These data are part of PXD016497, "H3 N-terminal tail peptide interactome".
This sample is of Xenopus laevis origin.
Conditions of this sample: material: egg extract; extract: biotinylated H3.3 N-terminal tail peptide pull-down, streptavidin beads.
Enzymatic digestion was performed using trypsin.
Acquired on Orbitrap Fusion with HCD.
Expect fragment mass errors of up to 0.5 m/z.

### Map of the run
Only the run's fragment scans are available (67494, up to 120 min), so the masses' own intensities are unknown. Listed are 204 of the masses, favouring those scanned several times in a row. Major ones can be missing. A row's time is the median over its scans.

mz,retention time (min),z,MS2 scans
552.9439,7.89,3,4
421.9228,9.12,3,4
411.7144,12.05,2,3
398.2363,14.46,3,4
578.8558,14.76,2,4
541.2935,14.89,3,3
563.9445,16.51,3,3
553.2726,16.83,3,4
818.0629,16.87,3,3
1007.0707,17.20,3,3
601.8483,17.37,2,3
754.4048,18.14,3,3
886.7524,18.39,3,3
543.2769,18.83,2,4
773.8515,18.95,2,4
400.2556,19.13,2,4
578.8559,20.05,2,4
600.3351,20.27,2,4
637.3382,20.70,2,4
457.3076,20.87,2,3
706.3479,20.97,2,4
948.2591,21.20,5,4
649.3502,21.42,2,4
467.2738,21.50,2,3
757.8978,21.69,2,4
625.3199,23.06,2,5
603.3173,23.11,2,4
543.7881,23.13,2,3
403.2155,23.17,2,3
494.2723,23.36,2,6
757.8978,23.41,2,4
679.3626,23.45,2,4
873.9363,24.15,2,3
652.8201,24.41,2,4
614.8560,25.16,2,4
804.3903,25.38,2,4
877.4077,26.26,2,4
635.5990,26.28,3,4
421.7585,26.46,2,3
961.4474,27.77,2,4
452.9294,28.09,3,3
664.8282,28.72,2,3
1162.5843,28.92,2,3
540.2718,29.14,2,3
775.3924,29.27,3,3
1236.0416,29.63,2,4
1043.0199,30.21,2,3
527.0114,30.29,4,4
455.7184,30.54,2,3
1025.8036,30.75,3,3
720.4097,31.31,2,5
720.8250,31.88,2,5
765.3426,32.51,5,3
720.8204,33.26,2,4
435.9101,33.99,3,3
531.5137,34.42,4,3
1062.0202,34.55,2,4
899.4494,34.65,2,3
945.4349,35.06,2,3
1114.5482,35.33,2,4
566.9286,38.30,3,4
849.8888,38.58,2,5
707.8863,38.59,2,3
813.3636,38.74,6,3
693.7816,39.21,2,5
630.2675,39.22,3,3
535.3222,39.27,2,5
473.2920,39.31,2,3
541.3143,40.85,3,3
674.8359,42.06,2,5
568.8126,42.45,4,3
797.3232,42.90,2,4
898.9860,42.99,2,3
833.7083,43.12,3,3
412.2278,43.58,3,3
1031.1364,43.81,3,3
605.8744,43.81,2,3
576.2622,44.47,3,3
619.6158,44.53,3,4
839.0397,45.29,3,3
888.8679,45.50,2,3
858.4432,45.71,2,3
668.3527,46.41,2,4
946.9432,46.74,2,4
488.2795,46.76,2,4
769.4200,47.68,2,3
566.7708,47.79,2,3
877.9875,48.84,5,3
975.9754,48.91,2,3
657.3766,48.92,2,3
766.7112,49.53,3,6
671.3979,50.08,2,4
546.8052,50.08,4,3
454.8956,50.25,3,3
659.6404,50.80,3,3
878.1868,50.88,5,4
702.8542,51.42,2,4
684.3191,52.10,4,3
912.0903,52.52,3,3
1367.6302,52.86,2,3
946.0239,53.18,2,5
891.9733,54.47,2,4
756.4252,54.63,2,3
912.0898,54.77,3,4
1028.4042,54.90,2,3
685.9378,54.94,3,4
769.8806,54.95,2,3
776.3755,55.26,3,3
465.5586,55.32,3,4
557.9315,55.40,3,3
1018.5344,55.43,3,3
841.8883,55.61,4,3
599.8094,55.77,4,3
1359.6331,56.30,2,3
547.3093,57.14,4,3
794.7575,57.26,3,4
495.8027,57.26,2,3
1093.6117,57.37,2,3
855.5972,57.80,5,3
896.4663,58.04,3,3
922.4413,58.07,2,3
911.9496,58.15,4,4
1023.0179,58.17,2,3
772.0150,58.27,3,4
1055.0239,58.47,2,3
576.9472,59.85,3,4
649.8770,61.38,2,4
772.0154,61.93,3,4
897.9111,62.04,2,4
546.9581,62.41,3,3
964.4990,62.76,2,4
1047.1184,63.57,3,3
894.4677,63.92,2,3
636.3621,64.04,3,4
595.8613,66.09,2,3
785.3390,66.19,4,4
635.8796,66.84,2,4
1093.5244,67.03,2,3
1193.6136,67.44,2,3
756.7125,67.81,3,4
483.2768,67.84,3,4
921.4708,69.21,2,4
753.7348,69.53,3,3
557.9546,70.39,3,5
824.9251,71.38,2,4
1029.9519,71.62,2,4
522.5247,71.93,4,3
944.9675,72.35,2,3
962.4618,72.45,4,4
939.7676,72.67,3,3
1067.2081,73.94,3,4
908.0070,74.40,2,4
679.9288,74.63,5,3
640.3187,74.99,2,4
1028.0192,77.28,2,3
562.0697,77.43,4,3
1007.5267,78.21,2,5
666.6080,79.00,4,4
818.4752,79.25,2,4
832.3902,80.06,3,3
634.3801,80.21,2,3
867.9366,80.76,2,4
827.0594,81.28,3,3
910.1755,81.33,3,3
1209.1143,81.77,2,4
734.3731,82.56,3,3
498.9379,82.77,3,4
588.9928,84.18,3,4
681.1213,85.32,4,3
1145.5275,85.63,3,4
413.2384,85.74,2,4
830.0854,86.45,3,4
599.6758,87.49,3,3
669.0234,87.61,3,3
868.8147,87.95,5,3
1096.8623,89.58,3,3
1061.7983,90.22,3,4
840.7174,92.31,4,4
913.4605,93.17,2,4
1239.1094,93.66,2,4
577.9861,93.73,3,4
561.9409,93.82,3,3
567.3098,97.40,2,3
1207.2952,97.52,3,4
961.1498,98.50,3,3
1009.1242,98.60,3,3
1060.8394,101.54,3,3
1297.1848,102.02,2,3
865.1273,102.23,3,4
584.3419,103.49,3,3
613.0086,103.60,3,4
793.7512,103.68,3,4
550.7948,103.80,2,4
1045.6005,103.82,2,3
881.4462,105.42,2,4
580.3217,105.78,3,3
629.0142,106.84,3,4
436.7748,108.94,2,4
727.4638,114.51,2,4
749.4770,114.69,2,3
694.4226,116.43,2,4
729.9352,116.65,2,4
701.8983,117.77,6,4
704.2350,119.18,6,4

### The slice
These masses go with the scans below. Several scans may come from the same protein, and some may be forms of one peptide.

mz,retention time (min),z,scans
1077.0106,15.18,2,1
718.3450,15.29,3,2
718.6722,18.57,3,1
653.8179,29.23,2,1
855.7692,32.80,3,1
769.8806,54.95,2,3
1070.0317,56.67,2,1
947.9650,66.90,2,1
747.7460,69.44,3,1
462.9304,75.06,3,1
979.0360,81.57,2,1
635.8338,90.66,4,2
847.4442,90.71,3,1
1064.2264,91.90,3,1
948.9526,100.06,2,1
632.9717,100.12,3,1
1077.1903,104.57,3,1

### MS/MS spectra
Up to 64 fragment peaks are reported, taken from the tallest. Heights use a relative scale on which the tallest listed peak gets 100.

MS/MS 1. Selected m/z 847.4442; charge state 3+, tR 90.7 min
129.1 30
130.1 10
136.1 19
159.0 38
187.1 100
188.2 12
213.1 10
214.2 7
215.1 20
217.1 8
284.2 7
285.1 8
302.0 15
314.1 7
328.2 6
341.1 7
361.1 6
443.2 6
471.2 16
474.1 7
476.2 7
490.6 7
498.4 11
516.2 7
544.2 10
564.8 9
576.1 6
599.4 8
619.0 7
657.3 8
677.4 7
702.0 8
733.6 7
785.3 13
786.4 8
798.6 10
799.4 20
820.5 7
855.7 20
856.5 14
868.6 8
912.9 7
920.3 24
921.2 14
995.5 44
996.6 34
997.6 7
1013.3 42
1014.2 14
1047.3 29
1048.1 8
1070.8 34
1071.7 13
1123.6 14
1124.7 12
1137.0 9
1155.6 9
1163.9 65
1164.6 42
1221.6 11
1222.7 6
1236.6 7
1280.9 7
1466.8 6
Marked peaks: 471.2: y4, 599.4: y5 +Q, 785.3: y6 +W, 995.5: y8 +PI, 498.4: y8(2+), 1123.6: y9 +K, 1236.6: y10 +I, 619.0: y10(2+), 733.6: y12(2+) +ND, 799.4: y13(2+) +M, 855.7: y14(2+) +L, 920.3: y15(2+) +E, 1013.3: y16(2+) +W, 1070.8: y17(2+) +D, 1163.9: y18(2+) +W, 215.1: b2 +TI, 516.2: b4 +WD, 129.1: y1-18, 187.1: a2, 159.0: imm(W), 786.4: y6 isotope, 996.6: y8 isotope, 1124.7: y9 isotope
Peptide: TIWDWELMNDIKPIWQRPAK
Conf.: 99%
Not ruled out: -
Protein: Endoplasmin (hsp90b1.S, Q6PAE3)

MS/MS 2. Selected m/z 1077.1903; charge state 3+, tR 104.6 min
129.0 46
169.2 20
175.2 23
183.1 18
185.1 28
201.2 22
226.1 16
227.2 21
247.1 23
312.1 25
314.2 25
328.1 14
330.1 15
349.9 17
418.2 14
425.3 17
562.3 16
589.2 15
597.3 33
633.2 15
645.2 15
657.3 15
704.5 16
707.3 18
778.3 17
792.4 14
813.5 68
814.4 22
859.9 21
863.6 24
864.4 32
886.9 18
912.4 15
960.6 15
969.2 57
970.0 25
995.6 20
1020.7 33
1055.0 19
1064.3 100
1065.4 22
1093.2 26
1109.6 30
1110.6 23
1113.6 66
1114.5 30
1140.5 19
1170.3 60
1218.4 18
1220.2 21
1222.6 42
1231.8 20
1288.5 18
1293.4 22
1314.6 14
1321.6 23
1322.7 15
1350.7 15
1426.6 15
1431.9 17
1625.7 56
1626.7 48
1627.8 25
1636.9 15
Marked peaks: 175.2: y1 +R, 597.3: y4 +FFQ, 1625.7: y14, 813.5: y14(2+), 864.4: y15(2+) +T, 969.2: y17(2+) +PL, 1020.7: y18(2+) +C, 1064.3: y19(2+) +S, 1113.6: y20(2+) +V, 1170.3: y21(2+) +L, 1293.4: y23(2+) +FV, 1350.7: y24(2+) +D, 185.1: b2 +LA, 314.2: b3 +E, 645.2: b6 +ESD, 792.4: b7 +F, 1055.0: y19-18(2+), 1626.7: y14 isotope
Peptide: LAEESDFVLVSCPLTPETAGLCNKDFFQR
Conf.: 99%
Not ruled out: -
Protein: Glyoxylate reductase/hydroxypyruvate reductase (LOC398508, Q6NTT1)

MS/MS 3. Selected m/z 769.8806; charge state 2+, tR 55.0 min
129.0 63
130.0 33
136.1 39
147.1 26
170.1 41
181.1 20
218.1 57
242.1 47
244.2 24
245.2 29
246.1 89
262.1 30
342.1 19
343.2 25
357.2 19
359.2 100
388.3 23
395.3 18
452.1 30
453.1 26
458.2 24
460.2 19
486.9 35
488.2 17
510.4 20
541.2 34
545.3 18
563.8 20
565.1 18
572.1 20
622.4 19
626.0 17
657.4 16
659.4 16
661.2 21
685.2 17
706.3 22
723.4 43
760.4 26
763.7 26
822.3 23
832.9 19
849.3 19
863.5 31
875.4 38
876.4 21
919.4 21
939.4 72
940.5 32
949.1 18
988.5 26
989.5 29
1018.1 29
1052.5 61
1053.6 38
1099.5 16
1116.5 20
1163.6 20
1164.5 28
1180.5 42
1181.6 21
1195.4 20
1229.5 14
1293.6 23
Marked peaks: 147.1: y1 +K, 395.3: y3 +M(+15.99)T, 452.1: y4 +G, 565.1: y5 +I, 622.4: y6 +G, 723.4: y7 +T, 939.4: y9 +TD, 1052.5: y10 +I, 1180.5: y11 +Q, 1293.6: y12 +L, 246.1: b2 +NM, 359.2: b3 +L, 129.0: y1-18, 706.3: y7-17, 1163.6: y11-17, 342.1: b3-17, 218.1: a2, 1116.5: a11, 940.5: y9 isotope, 1053.6: y10 isotope, 1181.6: y11 isotope
Peptide: NMLQITDTGIGM(+15.99)TK
Conf.: 99%
Not ruled out: -
Protein: Endoplasmin (hsp90b1.S, Q6PAE3)

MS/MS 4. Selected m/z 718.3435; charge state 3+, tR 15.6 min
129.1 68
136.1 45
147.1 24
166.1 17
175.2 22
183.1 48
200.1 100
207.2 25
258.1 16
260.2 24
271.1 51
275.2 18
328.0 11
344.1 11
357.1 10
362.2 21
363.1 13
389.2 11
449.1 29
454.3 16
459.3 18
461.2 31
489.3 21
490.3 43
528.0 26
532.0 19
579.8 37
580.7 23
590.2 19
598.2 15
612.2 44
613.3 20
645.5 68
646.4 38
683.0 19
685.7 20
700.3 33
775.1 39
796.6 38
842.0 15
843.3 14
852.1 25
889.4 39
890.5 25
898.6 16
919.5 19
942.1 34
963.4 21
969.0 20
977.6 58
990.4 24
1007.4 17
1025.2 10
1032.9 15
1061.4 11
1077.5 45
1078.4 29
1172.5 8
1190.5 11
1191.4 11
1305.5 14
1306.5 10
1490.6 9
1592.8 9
Marked peaks: 147.1: y1 +K, 275.2: y2 +Q, 362.2: y3 +S, 449.1: y4 +S, 612.2: y5 +Y, 775.1: y6 +Y, 889.4: y7 +N, 990.4: y8 +T, 1077.5: y9 +S, 1190.5: y10 +I, 1305.5: y11 +D, 1490.6: y13 +GK, 796.6: y14(2+) +T, 942.1: y16(2+) +YQ, 977.6: y17(2+) +A, 200.1: b2 +AQ, 271.1: b3 +A, 963.4: b9, 129.1: y1-18, 258.1: y2-17, 344.1: y3-18, 1172.5: y10-18, 183.1: b2-17, 1032.9: y18-17(2+) or y18-18(2+), 136.1: imm(Y), 613.3: y5 isotope, 890.5: y7 isotope, 1078.4: y9 isotope, 1306.5: y11 isotope
Peptide: AQAYQTGKDISTNYYSSQK
Conf.: 99%
Not ruled out: -
Protein: Endoplasmin (hsp90b1.S, Q6PAE3)

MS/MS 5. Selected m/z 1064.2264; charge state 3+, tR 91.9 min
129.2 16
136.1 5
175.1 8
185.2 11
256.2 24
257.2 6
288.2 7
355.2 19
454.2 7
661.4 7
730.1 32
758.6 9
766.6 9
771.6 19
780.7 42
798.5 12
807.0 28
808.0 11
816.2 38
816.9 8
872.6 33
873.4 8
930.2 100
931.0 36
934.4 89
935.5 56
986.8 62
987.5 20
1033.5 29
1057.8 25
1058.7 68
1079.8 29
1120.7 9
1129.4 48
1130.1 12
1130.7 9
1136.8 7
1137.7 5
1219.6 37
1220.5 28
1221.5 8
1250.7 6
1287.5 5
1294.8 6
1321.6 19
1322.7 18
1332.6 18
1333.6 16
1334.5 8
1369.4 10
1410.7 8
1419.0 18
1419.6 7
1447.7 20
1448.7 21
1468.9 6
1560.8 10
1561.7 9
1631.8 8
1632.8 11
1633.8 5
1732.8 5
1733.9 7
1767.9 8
Marked peaks: 175.1: y1 +R, 288.2: y2 +I, 934.4: y7, 1033.5: y8 +V, 1219.6: y9 +W, 1332.6: y10 +L, 1447.7: y11 +D, 1560.8: y12 +L, 1631.8: y13 +A, 816.9: y13(2+), 1732.8: y14 +T, 1369.4: y23(2+), 1419.0: y24(2+) +V, 185.2: b2 +(+42.01)-AA, 256.2: b3 +A, 355.2: b4 +V, 454.2: b5 +V, 798.5: b8 +TSR, 1136.8: b11 +PIQ, 1250.7: b12 +N, 1321.6: b13 +A, 661.4: b13(2+), 730.1: b14(2+) +H, 780.7: b15(2+) +T, 816.2: b16(2+) +A, 872.6: b17(2+) +L, 930.2: b18(2+) +D, 986.8: b19(2+) +L, 1079.8: b20(2+) +W, 1129.4: b21(2+) +V, 771.6: b15-18(2+), 807.0: b16-18(2+), 136.1: imm(Y), 1137.7: b11 isotope, 1220.5: y9 isotope, 1322.7: b13 isotope, 1333.6: y10 isotope, 1448.7: y11 isotope, 1561.7: y12 isotope, 1733.9: y14 isotope
Peptide: (+42.01)-AAAVVTSRPIQNAHTALDLWVPEYQEIR
Conf.: 99%
Not ruled out: -
Protein: LOC443656 protein (LOC443656, Q6GNJ0)

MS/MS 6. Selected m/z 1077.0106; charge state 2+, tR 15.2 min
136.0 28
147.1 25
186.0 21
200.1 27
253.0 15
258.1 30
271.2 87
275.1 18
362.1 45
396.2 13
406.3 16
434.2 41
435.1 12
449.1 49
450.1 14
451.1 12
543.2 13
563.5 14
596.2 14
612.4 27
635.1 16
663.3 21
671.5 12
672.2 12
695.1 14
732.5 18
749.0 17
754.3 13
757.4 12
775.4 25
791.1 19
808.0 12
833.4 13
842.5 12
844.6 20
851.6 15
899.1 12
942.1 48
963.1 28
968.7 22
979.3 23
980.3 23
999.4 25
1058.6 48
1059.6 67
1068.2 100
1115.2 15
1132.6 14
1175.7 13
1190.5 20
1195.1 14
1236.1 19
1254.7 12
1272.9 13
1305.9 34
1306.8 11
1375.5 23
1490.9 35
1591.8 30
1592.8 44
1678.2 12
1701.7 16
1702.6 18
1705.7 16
Same neutral mass as scan 4, in a different charge state and at about the same time. The peaks in common include that scan's y3, y4, y5, y6, y10, y11, y13 and y16(2+).
Marked peaks: 147.1: y1 +K, 275.1: y2 +Q, 362.1: y3 +S, 449.1: y4 +S, 612.4: y5 +Y, 775.4: y6 +Y, 1190.5: y10, 1305.9: y11 +D, 1490.9: y13 +GK, 1591.8: y14 +T, 942.1: y16(2+) +YQ, 200.1: b2 +AQ, 271.2: b3 +A, 434.2: b4 +Y, 663.3: b6 +QT, 258.1: y2-17, 757.4: y6-18, 253.0: b3-18, 1058.6: b10-18, 406.3: a4, 1068.2: precursor-18(2+), 136.0: imm(Y), 435.1: b4 isotope, 450.1: y4 isotope, 1306.8: y11 isotope
Peptide: AQAYQTGKDISTNYYSSQK
Conf.: 99%
Not ruled out: -
Protein: Endoplasmin (hsp90b1.S, Q6PAE3)

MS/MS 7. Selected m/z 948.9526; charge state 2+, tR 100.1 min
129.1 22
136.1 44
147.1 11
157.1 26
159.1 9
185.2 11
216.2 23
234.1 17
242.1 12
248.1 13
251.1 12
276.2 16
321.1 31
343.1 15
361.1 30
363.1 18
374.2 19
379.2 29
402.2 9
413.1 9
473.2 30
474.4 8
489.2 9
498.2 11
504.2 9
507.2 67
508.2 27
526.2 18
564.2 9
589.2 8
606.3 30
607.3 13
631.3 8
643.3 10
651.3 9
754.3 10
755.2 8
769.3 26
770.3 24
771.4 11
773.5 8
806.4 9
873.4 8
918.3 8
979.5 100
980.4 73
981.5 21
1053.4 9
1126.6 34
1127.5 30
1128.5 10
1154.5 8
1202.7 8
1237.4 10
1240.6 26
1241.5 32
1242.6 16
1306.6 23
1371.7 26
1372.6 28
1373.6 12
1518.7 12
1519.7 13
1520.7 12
Marked peaks: 147.1: y1 +K, 234.1: y2 +S, 321.1: y3 +S, 507.2: y4 +W, 606.3: y5 +V, 769.3: y6 +Y, 979.5: y8 +PI, 1126.6: y9 +F, 1240.6: y10 +N, 1371.7: y11 +M, 1518.7: y12 +F, 251.1: b2 +YS, 379.2: b3 +Q, 526.2: b4 +F, 918.3: b7 +MNF, 1128.5: b9 +PI, 129.1: y1-18, 216.2: y2-18, 489.2: y4-18, 589.2: y5-17, 361.1: b3-18, 754.3: b6-17, 1372.6: b11-18, 498.2: a4, 159.1: imm(W), 607.3: y5 isotope, 980.4: y8 isotope, 1127.5: y9 isotope, 1519.7: y12 isotope
Peptide: YSQFMNFPIYVWSSK
Conf.: 99%
Not ruled out: -
Protein: Endoplasmin (hsp90b1.S, Q6PAE3)

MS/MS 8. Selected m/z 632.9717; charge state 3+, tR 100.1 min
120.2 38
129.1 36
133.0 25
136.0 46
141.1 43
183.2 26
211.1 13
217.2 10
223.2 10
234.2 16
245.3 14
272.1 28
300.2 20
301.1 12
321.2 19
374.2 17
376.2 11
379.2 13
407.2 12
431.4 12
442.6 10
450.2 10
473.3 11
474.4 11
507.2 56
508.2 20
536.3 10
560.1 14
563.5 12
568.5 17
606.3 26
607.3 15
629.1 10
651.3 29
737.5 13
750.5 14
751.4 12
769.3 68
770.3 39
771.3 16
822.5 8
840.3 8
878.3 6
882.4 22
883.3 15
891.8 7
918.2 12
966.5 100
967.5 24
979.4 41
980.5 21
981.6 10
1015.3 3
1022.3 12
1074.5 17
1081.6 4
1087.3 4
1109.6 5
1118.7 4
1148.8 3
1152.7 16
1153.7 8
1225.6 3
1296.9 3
The same neutral mass as scan 7, in a different charge state and at about the same time. Recurring here: that scan's b3, b7, y2, y3, y4, y5, y6 and y8.
Marked peaks: 234.2: y2 +SK, 321.2: y3 +S, 507.2: y4 +W, 606.3: y5 +V, 769.3: y6 +Y, 882.4: y7 +I, 979.4: y8 +P, 379.2: b3 +YSQ, 918.2: b7, 1015.3: b8 +P, 129.1: y1-18, 1109.6: y9-17, 120.2: imm(F), 136.0: imm(Y), 770.3: y6 isotope, 883.3: y7 isotope, 980.5: y8 isotope
Peptide: YSQFMNFPIYVWSSK
Conf.: 99%
Not ruled out: -
Protein: Endoplasmin (hsp90b1.S, Q6PAE3)

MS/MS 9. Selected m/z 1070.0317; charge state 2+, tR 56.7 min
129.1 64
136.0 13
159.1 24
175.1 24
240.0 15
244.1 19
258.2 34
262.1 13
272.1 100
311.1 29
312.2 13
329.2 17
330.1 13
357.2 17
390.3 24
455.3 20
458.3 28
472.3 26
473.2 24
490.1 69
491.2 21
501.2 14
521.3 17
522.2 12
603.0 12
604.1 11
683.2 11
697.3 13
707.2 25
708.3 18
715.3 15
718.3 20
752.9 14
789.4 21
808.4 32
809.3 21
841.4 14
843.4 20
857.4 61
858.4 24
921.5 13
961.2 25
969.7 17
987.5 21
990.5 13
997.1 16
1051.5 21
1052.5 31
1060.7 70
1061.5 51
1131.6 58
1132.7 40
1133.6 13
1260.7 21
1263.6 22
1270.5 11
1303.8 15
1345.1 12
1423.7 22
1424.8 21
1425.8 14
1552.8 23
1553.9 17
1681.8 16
Marked peaks: 262.1: y2 +DK, 390.3: y3 +K, 521.3: y4 +M, 707.2: y5 +W, 808.4: y6 +T, 921.5: y7 +L, 1131.6: y9 +PL, 1260.7: y10 +E, 1423.7: y11 +Y, 1552.8: y12 +E, 841.4: y13(2+) +K, 969.7: y15(2+) +QE, 329.2: b3 +EAQ, 458.3: b4 +E, 715.3: b6 +KE, 129.1: y1-18, 244.1: y2-18, 311.1: b3-18, 697.3: b6-18, 990.5: b8-17, 1060.7: precursor-18(2+), 136.0: imm(Y), 159.1: imm(W), 809.3: y6 isotope, 1132.7: y9 isotope, 1424.8: y11 isotope, 1553.9: y12 isotope
Peptide: EAQEKEYEPLLTWMKDK as its M+1 isotope
Conf.: 99%
Not ruled out: -
Protein: Endoplasmin (hsp90b1.S, Q6PAE3)

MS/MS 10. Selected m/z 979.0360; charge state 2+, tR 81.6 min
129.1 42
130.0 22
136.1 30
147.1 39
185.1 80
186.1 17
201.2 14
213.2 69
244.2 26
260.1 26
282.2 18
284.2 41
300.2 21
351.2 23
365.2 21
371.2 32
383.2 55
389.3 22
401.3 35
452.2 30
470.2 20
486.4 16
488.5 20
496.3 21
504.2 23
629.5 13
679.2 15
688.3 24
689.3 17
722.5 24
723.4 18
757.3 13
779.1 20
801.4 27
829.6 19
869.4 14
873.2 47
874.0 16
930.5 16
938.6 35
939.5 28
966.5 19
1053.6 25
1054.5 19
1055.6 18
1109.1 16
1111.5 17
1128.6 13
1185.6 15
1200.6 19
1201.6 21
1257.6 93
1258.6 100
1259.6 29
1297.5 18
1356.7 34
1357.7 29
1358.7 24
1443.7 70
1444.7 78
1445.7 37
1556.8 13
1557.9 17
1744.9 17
Marked peaks: 147.1: y1 +K, 260.1: y2 +I, 389.3: y3 +E, 504.2: y4 +D, 688.3: y6 +AL, 801.4: y7 +L, 938.6: y8 +H, 1053.6: y9 +D, 1200.6: y10 +F, 1257.6: y11 +G, 629.5: y11(2+), 1356.7: y12 +V, 679.2: y12(2+), 1443.7: y13 +S, 722.5: y13(2+), 1556.8: y14 +L, 779.1: y14(2+), 829.6: y15(2+) +T, 1744.9: y16 +S, 873.2: y16(2+), 213.2: b2 +VI, 300.2: b3 +S, 401.3: b4 +T, 129.1: y1-18, 371.2: y3-18, 282.2: b3-18, 383.2: b4-18, 496.3: b5-18, 185.1: a2, 486.4: a5, 1128.6: a11, 1054.5: y9 isotope, 1357.7: y12 isotope, 1444.7: y13 isotope
Peptide: VISTLSVGFDHLALDEIK
Conf.: 99%
Not ruled out: -
Protein: Glyoxylate reductase/hydroxypyruvate reductase (LOC398508, Q6NTT1)

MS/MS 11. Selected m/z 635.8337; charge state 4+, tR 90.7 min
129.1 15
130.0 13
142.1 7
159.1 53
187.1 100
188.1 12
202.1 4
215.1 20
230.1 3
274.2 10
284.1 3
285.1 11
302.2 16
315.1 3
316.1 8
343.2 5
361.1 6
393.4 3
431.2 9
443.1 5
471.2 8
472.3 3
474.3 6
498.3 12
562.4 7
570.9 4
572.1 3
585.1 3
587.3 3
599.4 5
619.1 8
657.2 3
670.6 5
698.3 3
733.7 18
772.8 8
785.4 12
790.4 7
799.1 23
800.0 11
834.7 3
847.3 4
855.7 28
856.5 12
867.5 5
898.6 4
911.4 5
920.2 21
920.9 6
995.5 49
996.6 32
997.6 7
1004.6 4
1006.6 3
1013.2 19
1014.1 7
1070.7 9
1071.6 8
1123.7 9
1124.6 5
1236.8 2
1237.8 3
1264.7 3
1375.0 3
The same neutral mass as scan 1, at another charge and at about the same time. Shared peaks include that scan's y10, y10(2+), y12(2+), y13(2+), y14(2+), y15(2+), y16(2+) and y17(2+).
Marked peaks: 315.1: y3 +PAK, 471.2: y4 +R, 599.4: y5 +Q, 785.4: y6 +W, 393.4: y6(2+), 898.6: y7 +I, 995.5: y8 +P, 1123.7: y9 +K, 562.4: y9(2+), 1236.8: y10 +I, 619.1: y10(2+), 733.7: y12(2+) +ND, 799.1: y13(2+) +M, 855.7: y14(2+) +L, 920.2: y15(2+) +E, 1013.2: y16(2+) +W, 1070.7: y17(2+) +D, 215.1: b2 +TI, 129.1: y1-18, 187.1: a2, 498.3: y8(2+) or b4-18, 159.1: imm(W), 472.3: y4 isotope, 996.6: y8 isotope, 1124.6: y9 isotope
Peptide: TIWDWELMNDIKPIWQRPAK
Conf.: 99%
Not ruled out: -
Protein: Endoplasmin (hsp90b1.S, Q6PAE3)

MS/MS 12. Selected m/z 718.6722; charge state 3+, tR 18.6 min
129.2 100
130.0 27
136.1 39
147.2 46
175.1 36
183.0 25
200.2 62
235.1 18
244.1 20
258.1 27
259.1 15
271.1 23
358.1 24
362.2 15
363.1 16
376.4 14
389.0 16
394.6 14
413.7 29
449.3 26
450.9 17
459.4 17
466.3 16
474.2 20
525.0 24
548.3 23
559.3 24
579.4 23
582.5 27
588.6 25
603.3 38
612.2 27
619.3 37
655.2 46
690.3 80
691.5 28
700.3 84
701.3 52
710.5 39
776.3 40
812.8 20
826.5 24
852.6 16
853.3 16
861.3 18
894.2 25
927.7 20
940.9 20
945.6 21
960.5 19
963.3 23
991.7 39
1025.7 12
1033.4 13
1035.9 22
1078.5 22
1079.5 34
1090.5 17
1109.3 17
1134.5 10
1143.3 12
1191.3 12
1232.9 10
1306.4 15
Compared with scan 4, this peptide measures about 0.99 Da heavier. Shared peaks include that scan's b2, b3, y1, y3, y4 and y5.
Marked peaks: 147.2: y1 +K, 362.2: y3 +SQ, 449.3: y4 +S, 612.2: y5 +Y, 991.7: y8 +TN(+0.98)Y, 1078.5: y9 +S, 861.3: y15(2+), 200.2: b2 +AQ, 271.1: b3 +A, 582.5: b11(2+), 690.3: b13(2+) +TN(+0.98), 940.9: b17(2+), 129.2: y1-18, 136.1: imm(Y)
Peptide: AQAYQTGKDISTN(+0.98)YYSSQK
Conf.: 85%
Not ruled out: -
Protein: Endoplasmin (hsp90b1.S, Q6PAE3)

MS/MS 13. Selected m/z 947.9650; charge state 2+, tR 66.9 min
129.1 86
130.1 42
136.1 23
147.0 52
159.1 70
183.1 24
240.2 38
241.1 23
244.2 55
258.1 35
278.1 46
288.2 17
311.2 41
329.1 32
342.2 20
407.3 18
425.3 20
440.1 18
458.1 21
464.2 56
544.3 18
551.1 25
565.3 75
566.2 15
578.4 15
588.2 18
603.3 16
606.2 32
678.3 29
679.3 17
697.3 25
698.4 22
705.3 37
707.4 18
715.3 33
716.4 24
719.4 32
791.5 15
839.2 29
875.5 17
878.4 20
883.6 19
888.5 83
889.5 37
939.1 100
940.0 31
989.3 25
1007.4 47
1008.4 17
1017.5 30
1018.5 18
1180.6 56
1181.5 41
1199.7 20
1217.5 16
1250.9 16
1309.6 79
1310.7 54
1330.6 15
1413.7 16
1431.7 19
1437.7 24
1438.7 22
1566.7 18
Marked peaks: 147.0: y1 +K, 278.1: y2 +M, 464.2: y3 +W, 565.3: y4 +T, 678.3: y5 +L, 791.5: y6 +L, 888.5: y7 +P, 1017.5: y8 +E, 1180.6: y9 +Y, 1309.6: y10 +E, 1437.7: y11 +K, 719.4: y11(2+), 1566.7: y12 +E, 883.6: y14(2+) +AQ, 329.1: b3 +EAQ, 458.1: b4 +E, 715.3: b6 +KE, 878.4: b7 +Y, 1007.4: b8 +E, 1217.5: b10 +PL, 1330.6: b11 +L, 1431.7: b12 +T, 129.1: y1-18, 183.1: b2-18, 440.1: b4-18, 697.3: b6-18, 989.3: b8-18, 1413.7: b12-18, 939.1: precursor-18(2+), 136.1: imm(Y), 159.1: imm(W), 566.2: y4 isotope, 889.5: y7 isotope, 1008.4: b8 isotope, 1018.5: y8 isotope, 1181.5: y9 isotope, 1310.7: y10 isotope, 1438.7: y11 isotope
Peptide: EAQEKEYEPLLTWMK
Conf.: 99%
Not ruled out: -
Protein: Endoplasmin (hsp90b1.S, Q6PAE3)

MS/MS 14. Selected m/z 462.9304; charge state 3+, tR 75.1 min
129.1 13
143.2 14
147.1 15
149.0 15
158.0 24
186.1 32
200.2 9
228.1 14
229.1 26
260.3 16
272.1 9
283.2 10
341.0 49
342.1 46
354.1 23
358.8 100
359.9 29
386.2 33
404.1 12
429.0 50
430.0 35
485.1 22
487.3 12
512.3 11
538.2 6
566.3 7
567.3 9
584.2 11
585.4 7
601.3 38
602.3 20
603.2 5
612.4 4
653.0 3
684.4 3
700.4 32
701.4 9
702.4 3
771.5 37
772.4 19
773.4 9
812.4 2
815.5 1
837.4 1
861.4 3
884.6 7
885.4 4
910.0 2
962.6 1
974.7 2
Marked peaks: 147.1: y1 +K, 260.3: y2 +L, 487.3: y4 +NL, 700.4: y6 +VN, 771.5: y7 +A, 884.6: y8 +L, 186.1: b2 +NA, 404.1: b4 +MS, 129.1: y1-18, 485.1: b5-18, 158.0: a2, 386.2: y7(2+) or b4-18, 601.3: y5 or y11(2+), 701.4: y6 isotope, 772.4: y7 isotope
Peptide: NAMSVLAVNNLLK
Conf.: 99%
Not ruled out: -
Protein: Glyoxylate reductase/hydroxypyruvate reductase (LOC398508, Q6NTT1)

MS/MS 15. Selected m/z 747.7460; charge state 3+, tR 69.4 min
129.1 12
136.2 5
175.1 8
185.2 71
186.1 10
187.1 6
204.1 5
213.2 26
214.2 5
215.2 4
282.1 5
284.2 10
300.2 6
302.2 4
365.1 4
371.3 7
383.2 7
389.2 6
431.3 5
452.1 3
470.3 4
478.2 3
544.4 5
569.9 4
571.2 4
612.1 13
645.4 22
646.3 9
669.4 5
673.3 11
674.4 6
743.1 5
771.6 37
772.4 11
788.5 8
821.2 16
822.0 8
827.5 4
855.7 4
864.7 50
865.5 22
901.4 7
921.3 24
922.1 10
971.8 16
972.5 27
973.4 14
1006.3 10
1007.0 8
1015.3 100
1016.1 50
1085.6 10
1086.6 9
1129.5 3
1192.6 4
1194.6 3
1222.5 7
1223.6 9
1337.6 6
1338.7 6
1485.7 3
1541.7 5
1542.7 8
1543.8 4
Against scan 10, this peptide measures about 284.16 Da heavier. The peaks in common include scan 10's b2 and b3. Shifted by that mass: that scan's y1 to 431.3 (y3 here), y2 to 544.4 (y4 here), y3 to 673.3 (y5 here), y4 to 788.5 (y6 here), y6 to 972.5 (y8 here).
Marked peaks: 175.1: y1 +R, 431.3: y3 +KQ, 544.4: y4 +I, 673.3: y5 +E, 788.5: y6 +D, 901.4: y7 +L, 972.5: y8 +A, 1085.6: y9 +L, 1222.5: y10 +H, 612.1: y10(2+), 1337.6: y11 +D, 669.4: y11(2+), 743.1: y12(2+) +F, 1541.7: y13 +G, 771.6: y13(2+), 821.2: y14(2+) +V, 864.7: y15(2+) +S, 921.3: y16(2+) +L, 971.8: y17(2+) +T, 1015.3: y18(2+) +S, 213.2: b2 +VI, 300.2: b3 +S, 1006.3: y18-18(2+), 282.1: b3-18, 383.2: b4-18, 569.9: b11-18(2+), 185.2: a2, 973.4: y8 isotope, 1338.7: y11 isotope
Peptide: VISTLSVGFDHLALDEIKQR
Conf.: 99%
Not ruled out: -
Protein: Glyoxylate reductase/hydroxypyruvate reductase (LOC398508, Q6NTT1)

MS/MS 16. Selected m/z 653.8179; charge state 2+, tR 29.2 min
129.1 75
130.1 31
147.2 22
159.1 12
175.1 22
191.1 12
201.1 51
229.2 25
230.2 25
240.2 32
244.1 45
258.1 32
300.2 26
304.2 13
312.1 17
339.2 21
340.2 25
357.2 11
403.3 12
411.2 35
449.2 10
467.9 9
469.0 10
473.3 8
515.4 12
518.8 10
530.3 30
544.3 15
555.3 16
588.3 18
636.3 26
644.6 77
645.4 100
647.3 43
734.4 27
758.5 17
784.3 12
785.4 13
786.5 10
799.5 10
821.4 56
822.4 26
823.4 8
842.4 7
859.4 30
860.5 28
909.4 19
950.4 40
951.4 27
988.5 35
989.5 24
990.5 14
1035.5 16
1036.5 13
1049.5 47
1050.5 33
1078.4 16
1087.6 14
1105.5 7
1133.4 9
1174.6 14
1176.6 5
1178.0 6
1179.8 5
Marked peaks: 175.1: y1 +R, 304.2: y2 +E, 403.3: y3 +V, 647.3: y5 +PF, 734.4: y6 +S, 821.4: y7 +S, 411.2: y7(2+), 950.4: y8 +E, 1049.5: y9 +V, 258.1: b2 +QE, 357.2: b3 +V, 339.2: b3-18, 340.2: b3-17, 555.3: b5-18, 230.2: a2, 644.6: precursor-18(2+), 822.4: y7 isotope, 951.4: y8 isotope, 1050.5: y9 isotope
Peptide: QEVESSPFVER
Conf.: 99%
Not ruled out: -
Protein: Endoplasmin (hsp90b1.S, Q6PAE3)

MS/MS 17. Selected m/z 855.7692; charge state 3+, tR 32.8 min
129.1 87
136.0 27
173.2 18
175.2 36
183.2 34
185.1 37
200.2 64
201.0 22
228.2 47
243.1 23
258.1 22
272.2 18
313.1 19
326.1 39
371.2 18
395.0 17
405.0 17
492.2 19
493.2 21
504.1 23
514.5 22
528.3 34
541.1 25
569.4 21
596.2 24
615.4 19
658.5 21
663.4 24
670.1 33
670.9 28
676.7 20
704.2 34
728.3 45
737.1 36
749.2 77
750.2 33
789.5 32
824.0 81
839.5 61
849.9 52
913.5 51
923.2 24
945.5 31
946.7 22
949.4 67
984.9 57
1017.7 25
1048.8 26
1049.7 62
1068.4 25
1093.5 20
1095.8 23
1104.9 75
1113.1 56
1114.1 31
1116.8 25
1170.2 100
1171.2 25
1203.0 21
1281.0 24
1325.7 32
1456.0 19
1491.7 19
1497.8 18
Marked peaks: 175.2: y1 +R, 405.0: y3 +TE, 704.2: y6 +GEL, 945.5: y8 +LK, 728.3: y12(2+), 913.5: y15(2+) +KQD, 949.4: y16(2+) +A, 984.9: y17(2+) +A, 1113.1: y19(2+) +QE, 228.2: b2 +NI, 541.1: b14(3+), 1093.5: b10-18, 200.2: a2, 313.1: a3
Peptide: NILQEAAKQDDHEQLKGELTER
Conf.: 99%
Not ruled out: -
Protein: Kinetochore protein Spc25 (spc25, Q6SKR5)

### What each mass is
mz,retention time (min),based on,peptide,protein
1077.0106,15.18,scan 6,AQAYQTGKDISTNYYSSQK,hsp90b1.S
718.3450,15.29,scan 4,AQAYQTGKDISTNYYSSQK,hsp90b1.S
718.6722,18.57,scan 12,AQAYQTGKDISTN(+0.98)YYSSQK,hsp90b1.S
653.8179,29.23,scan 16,QEVESSPFVER,hsp90b1.S
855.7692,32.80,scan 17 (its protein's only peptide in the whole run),NILQEAAKQDDHEQLKGELTER,spc25 (rests on one peptide)
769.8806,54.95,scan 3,NMLQITDTGIGM(+15.99)TK,hsp90b1.S
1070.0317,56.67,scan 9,EAQEKEYEPLLTWMKDK as its M+1 isotope,hsp90b1.S
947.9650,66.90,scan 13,EAQEKEYEPLLTWMK,hsp90b1.S
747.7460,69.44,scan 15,VISTLSVGFDHLALDEIKQR,Glyoxylate reductase/hydroxypyruvate reductase (Q6NTT1)
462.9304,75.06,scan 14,NAMSVLAVNNLLK,Glyoxylate reductase/hydroxypyruvate reductase (Q6NTT1)
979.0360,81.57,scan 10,VISTLSVGFDHLALDEIK,Glyoxylate reductase/hydroxypyruvate reductase (Q6NTT1)
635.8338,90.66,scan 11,TIWDWELMNDIKPIWQRPAK,hsp90b1.S
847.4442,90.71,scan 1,TIWDWELMNDIKPIWQRPAK,hsp90b1.S
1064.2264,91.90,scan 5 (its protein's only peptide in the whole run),(+42.01)-AAAVVTSRPIQNAHTALDLWVPEYQEIR,LOC443656 protein (Q6GNJ0) (rests on one peptide)
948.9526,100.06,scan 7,YSQFMNFPIYVWSSK,hsp90b1.S
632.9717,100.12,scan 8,YSQFMNFPIYVWSSK,hsp90b1.S
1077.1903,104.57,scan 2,LAEESDFVLVSCPLTPETAGLCNKDFFQR,Glyoxylate reductase/hydroxypyruvate reductase (Q6NTT1)

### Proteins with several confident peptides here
- Scans 1, 3, 4, 6, 7, 8, 9, 11, 12, 13 and 16: 7 peptides of Endoplasmin (hsp90b1.S, Q6PAE3). These scans cover residues 143-156, 271-285, 328-347, 546-556, 608-624 and 663-681 of its 805 residues.
- Scans 2, 10, 14 and 15: 4 peptides of Glyoxylate reductase/hydroxypyruvate reductase (LOC398508, Q6NTT1). These scans cover residues 92-111, 220-248 and 318-330 of its 343 residues.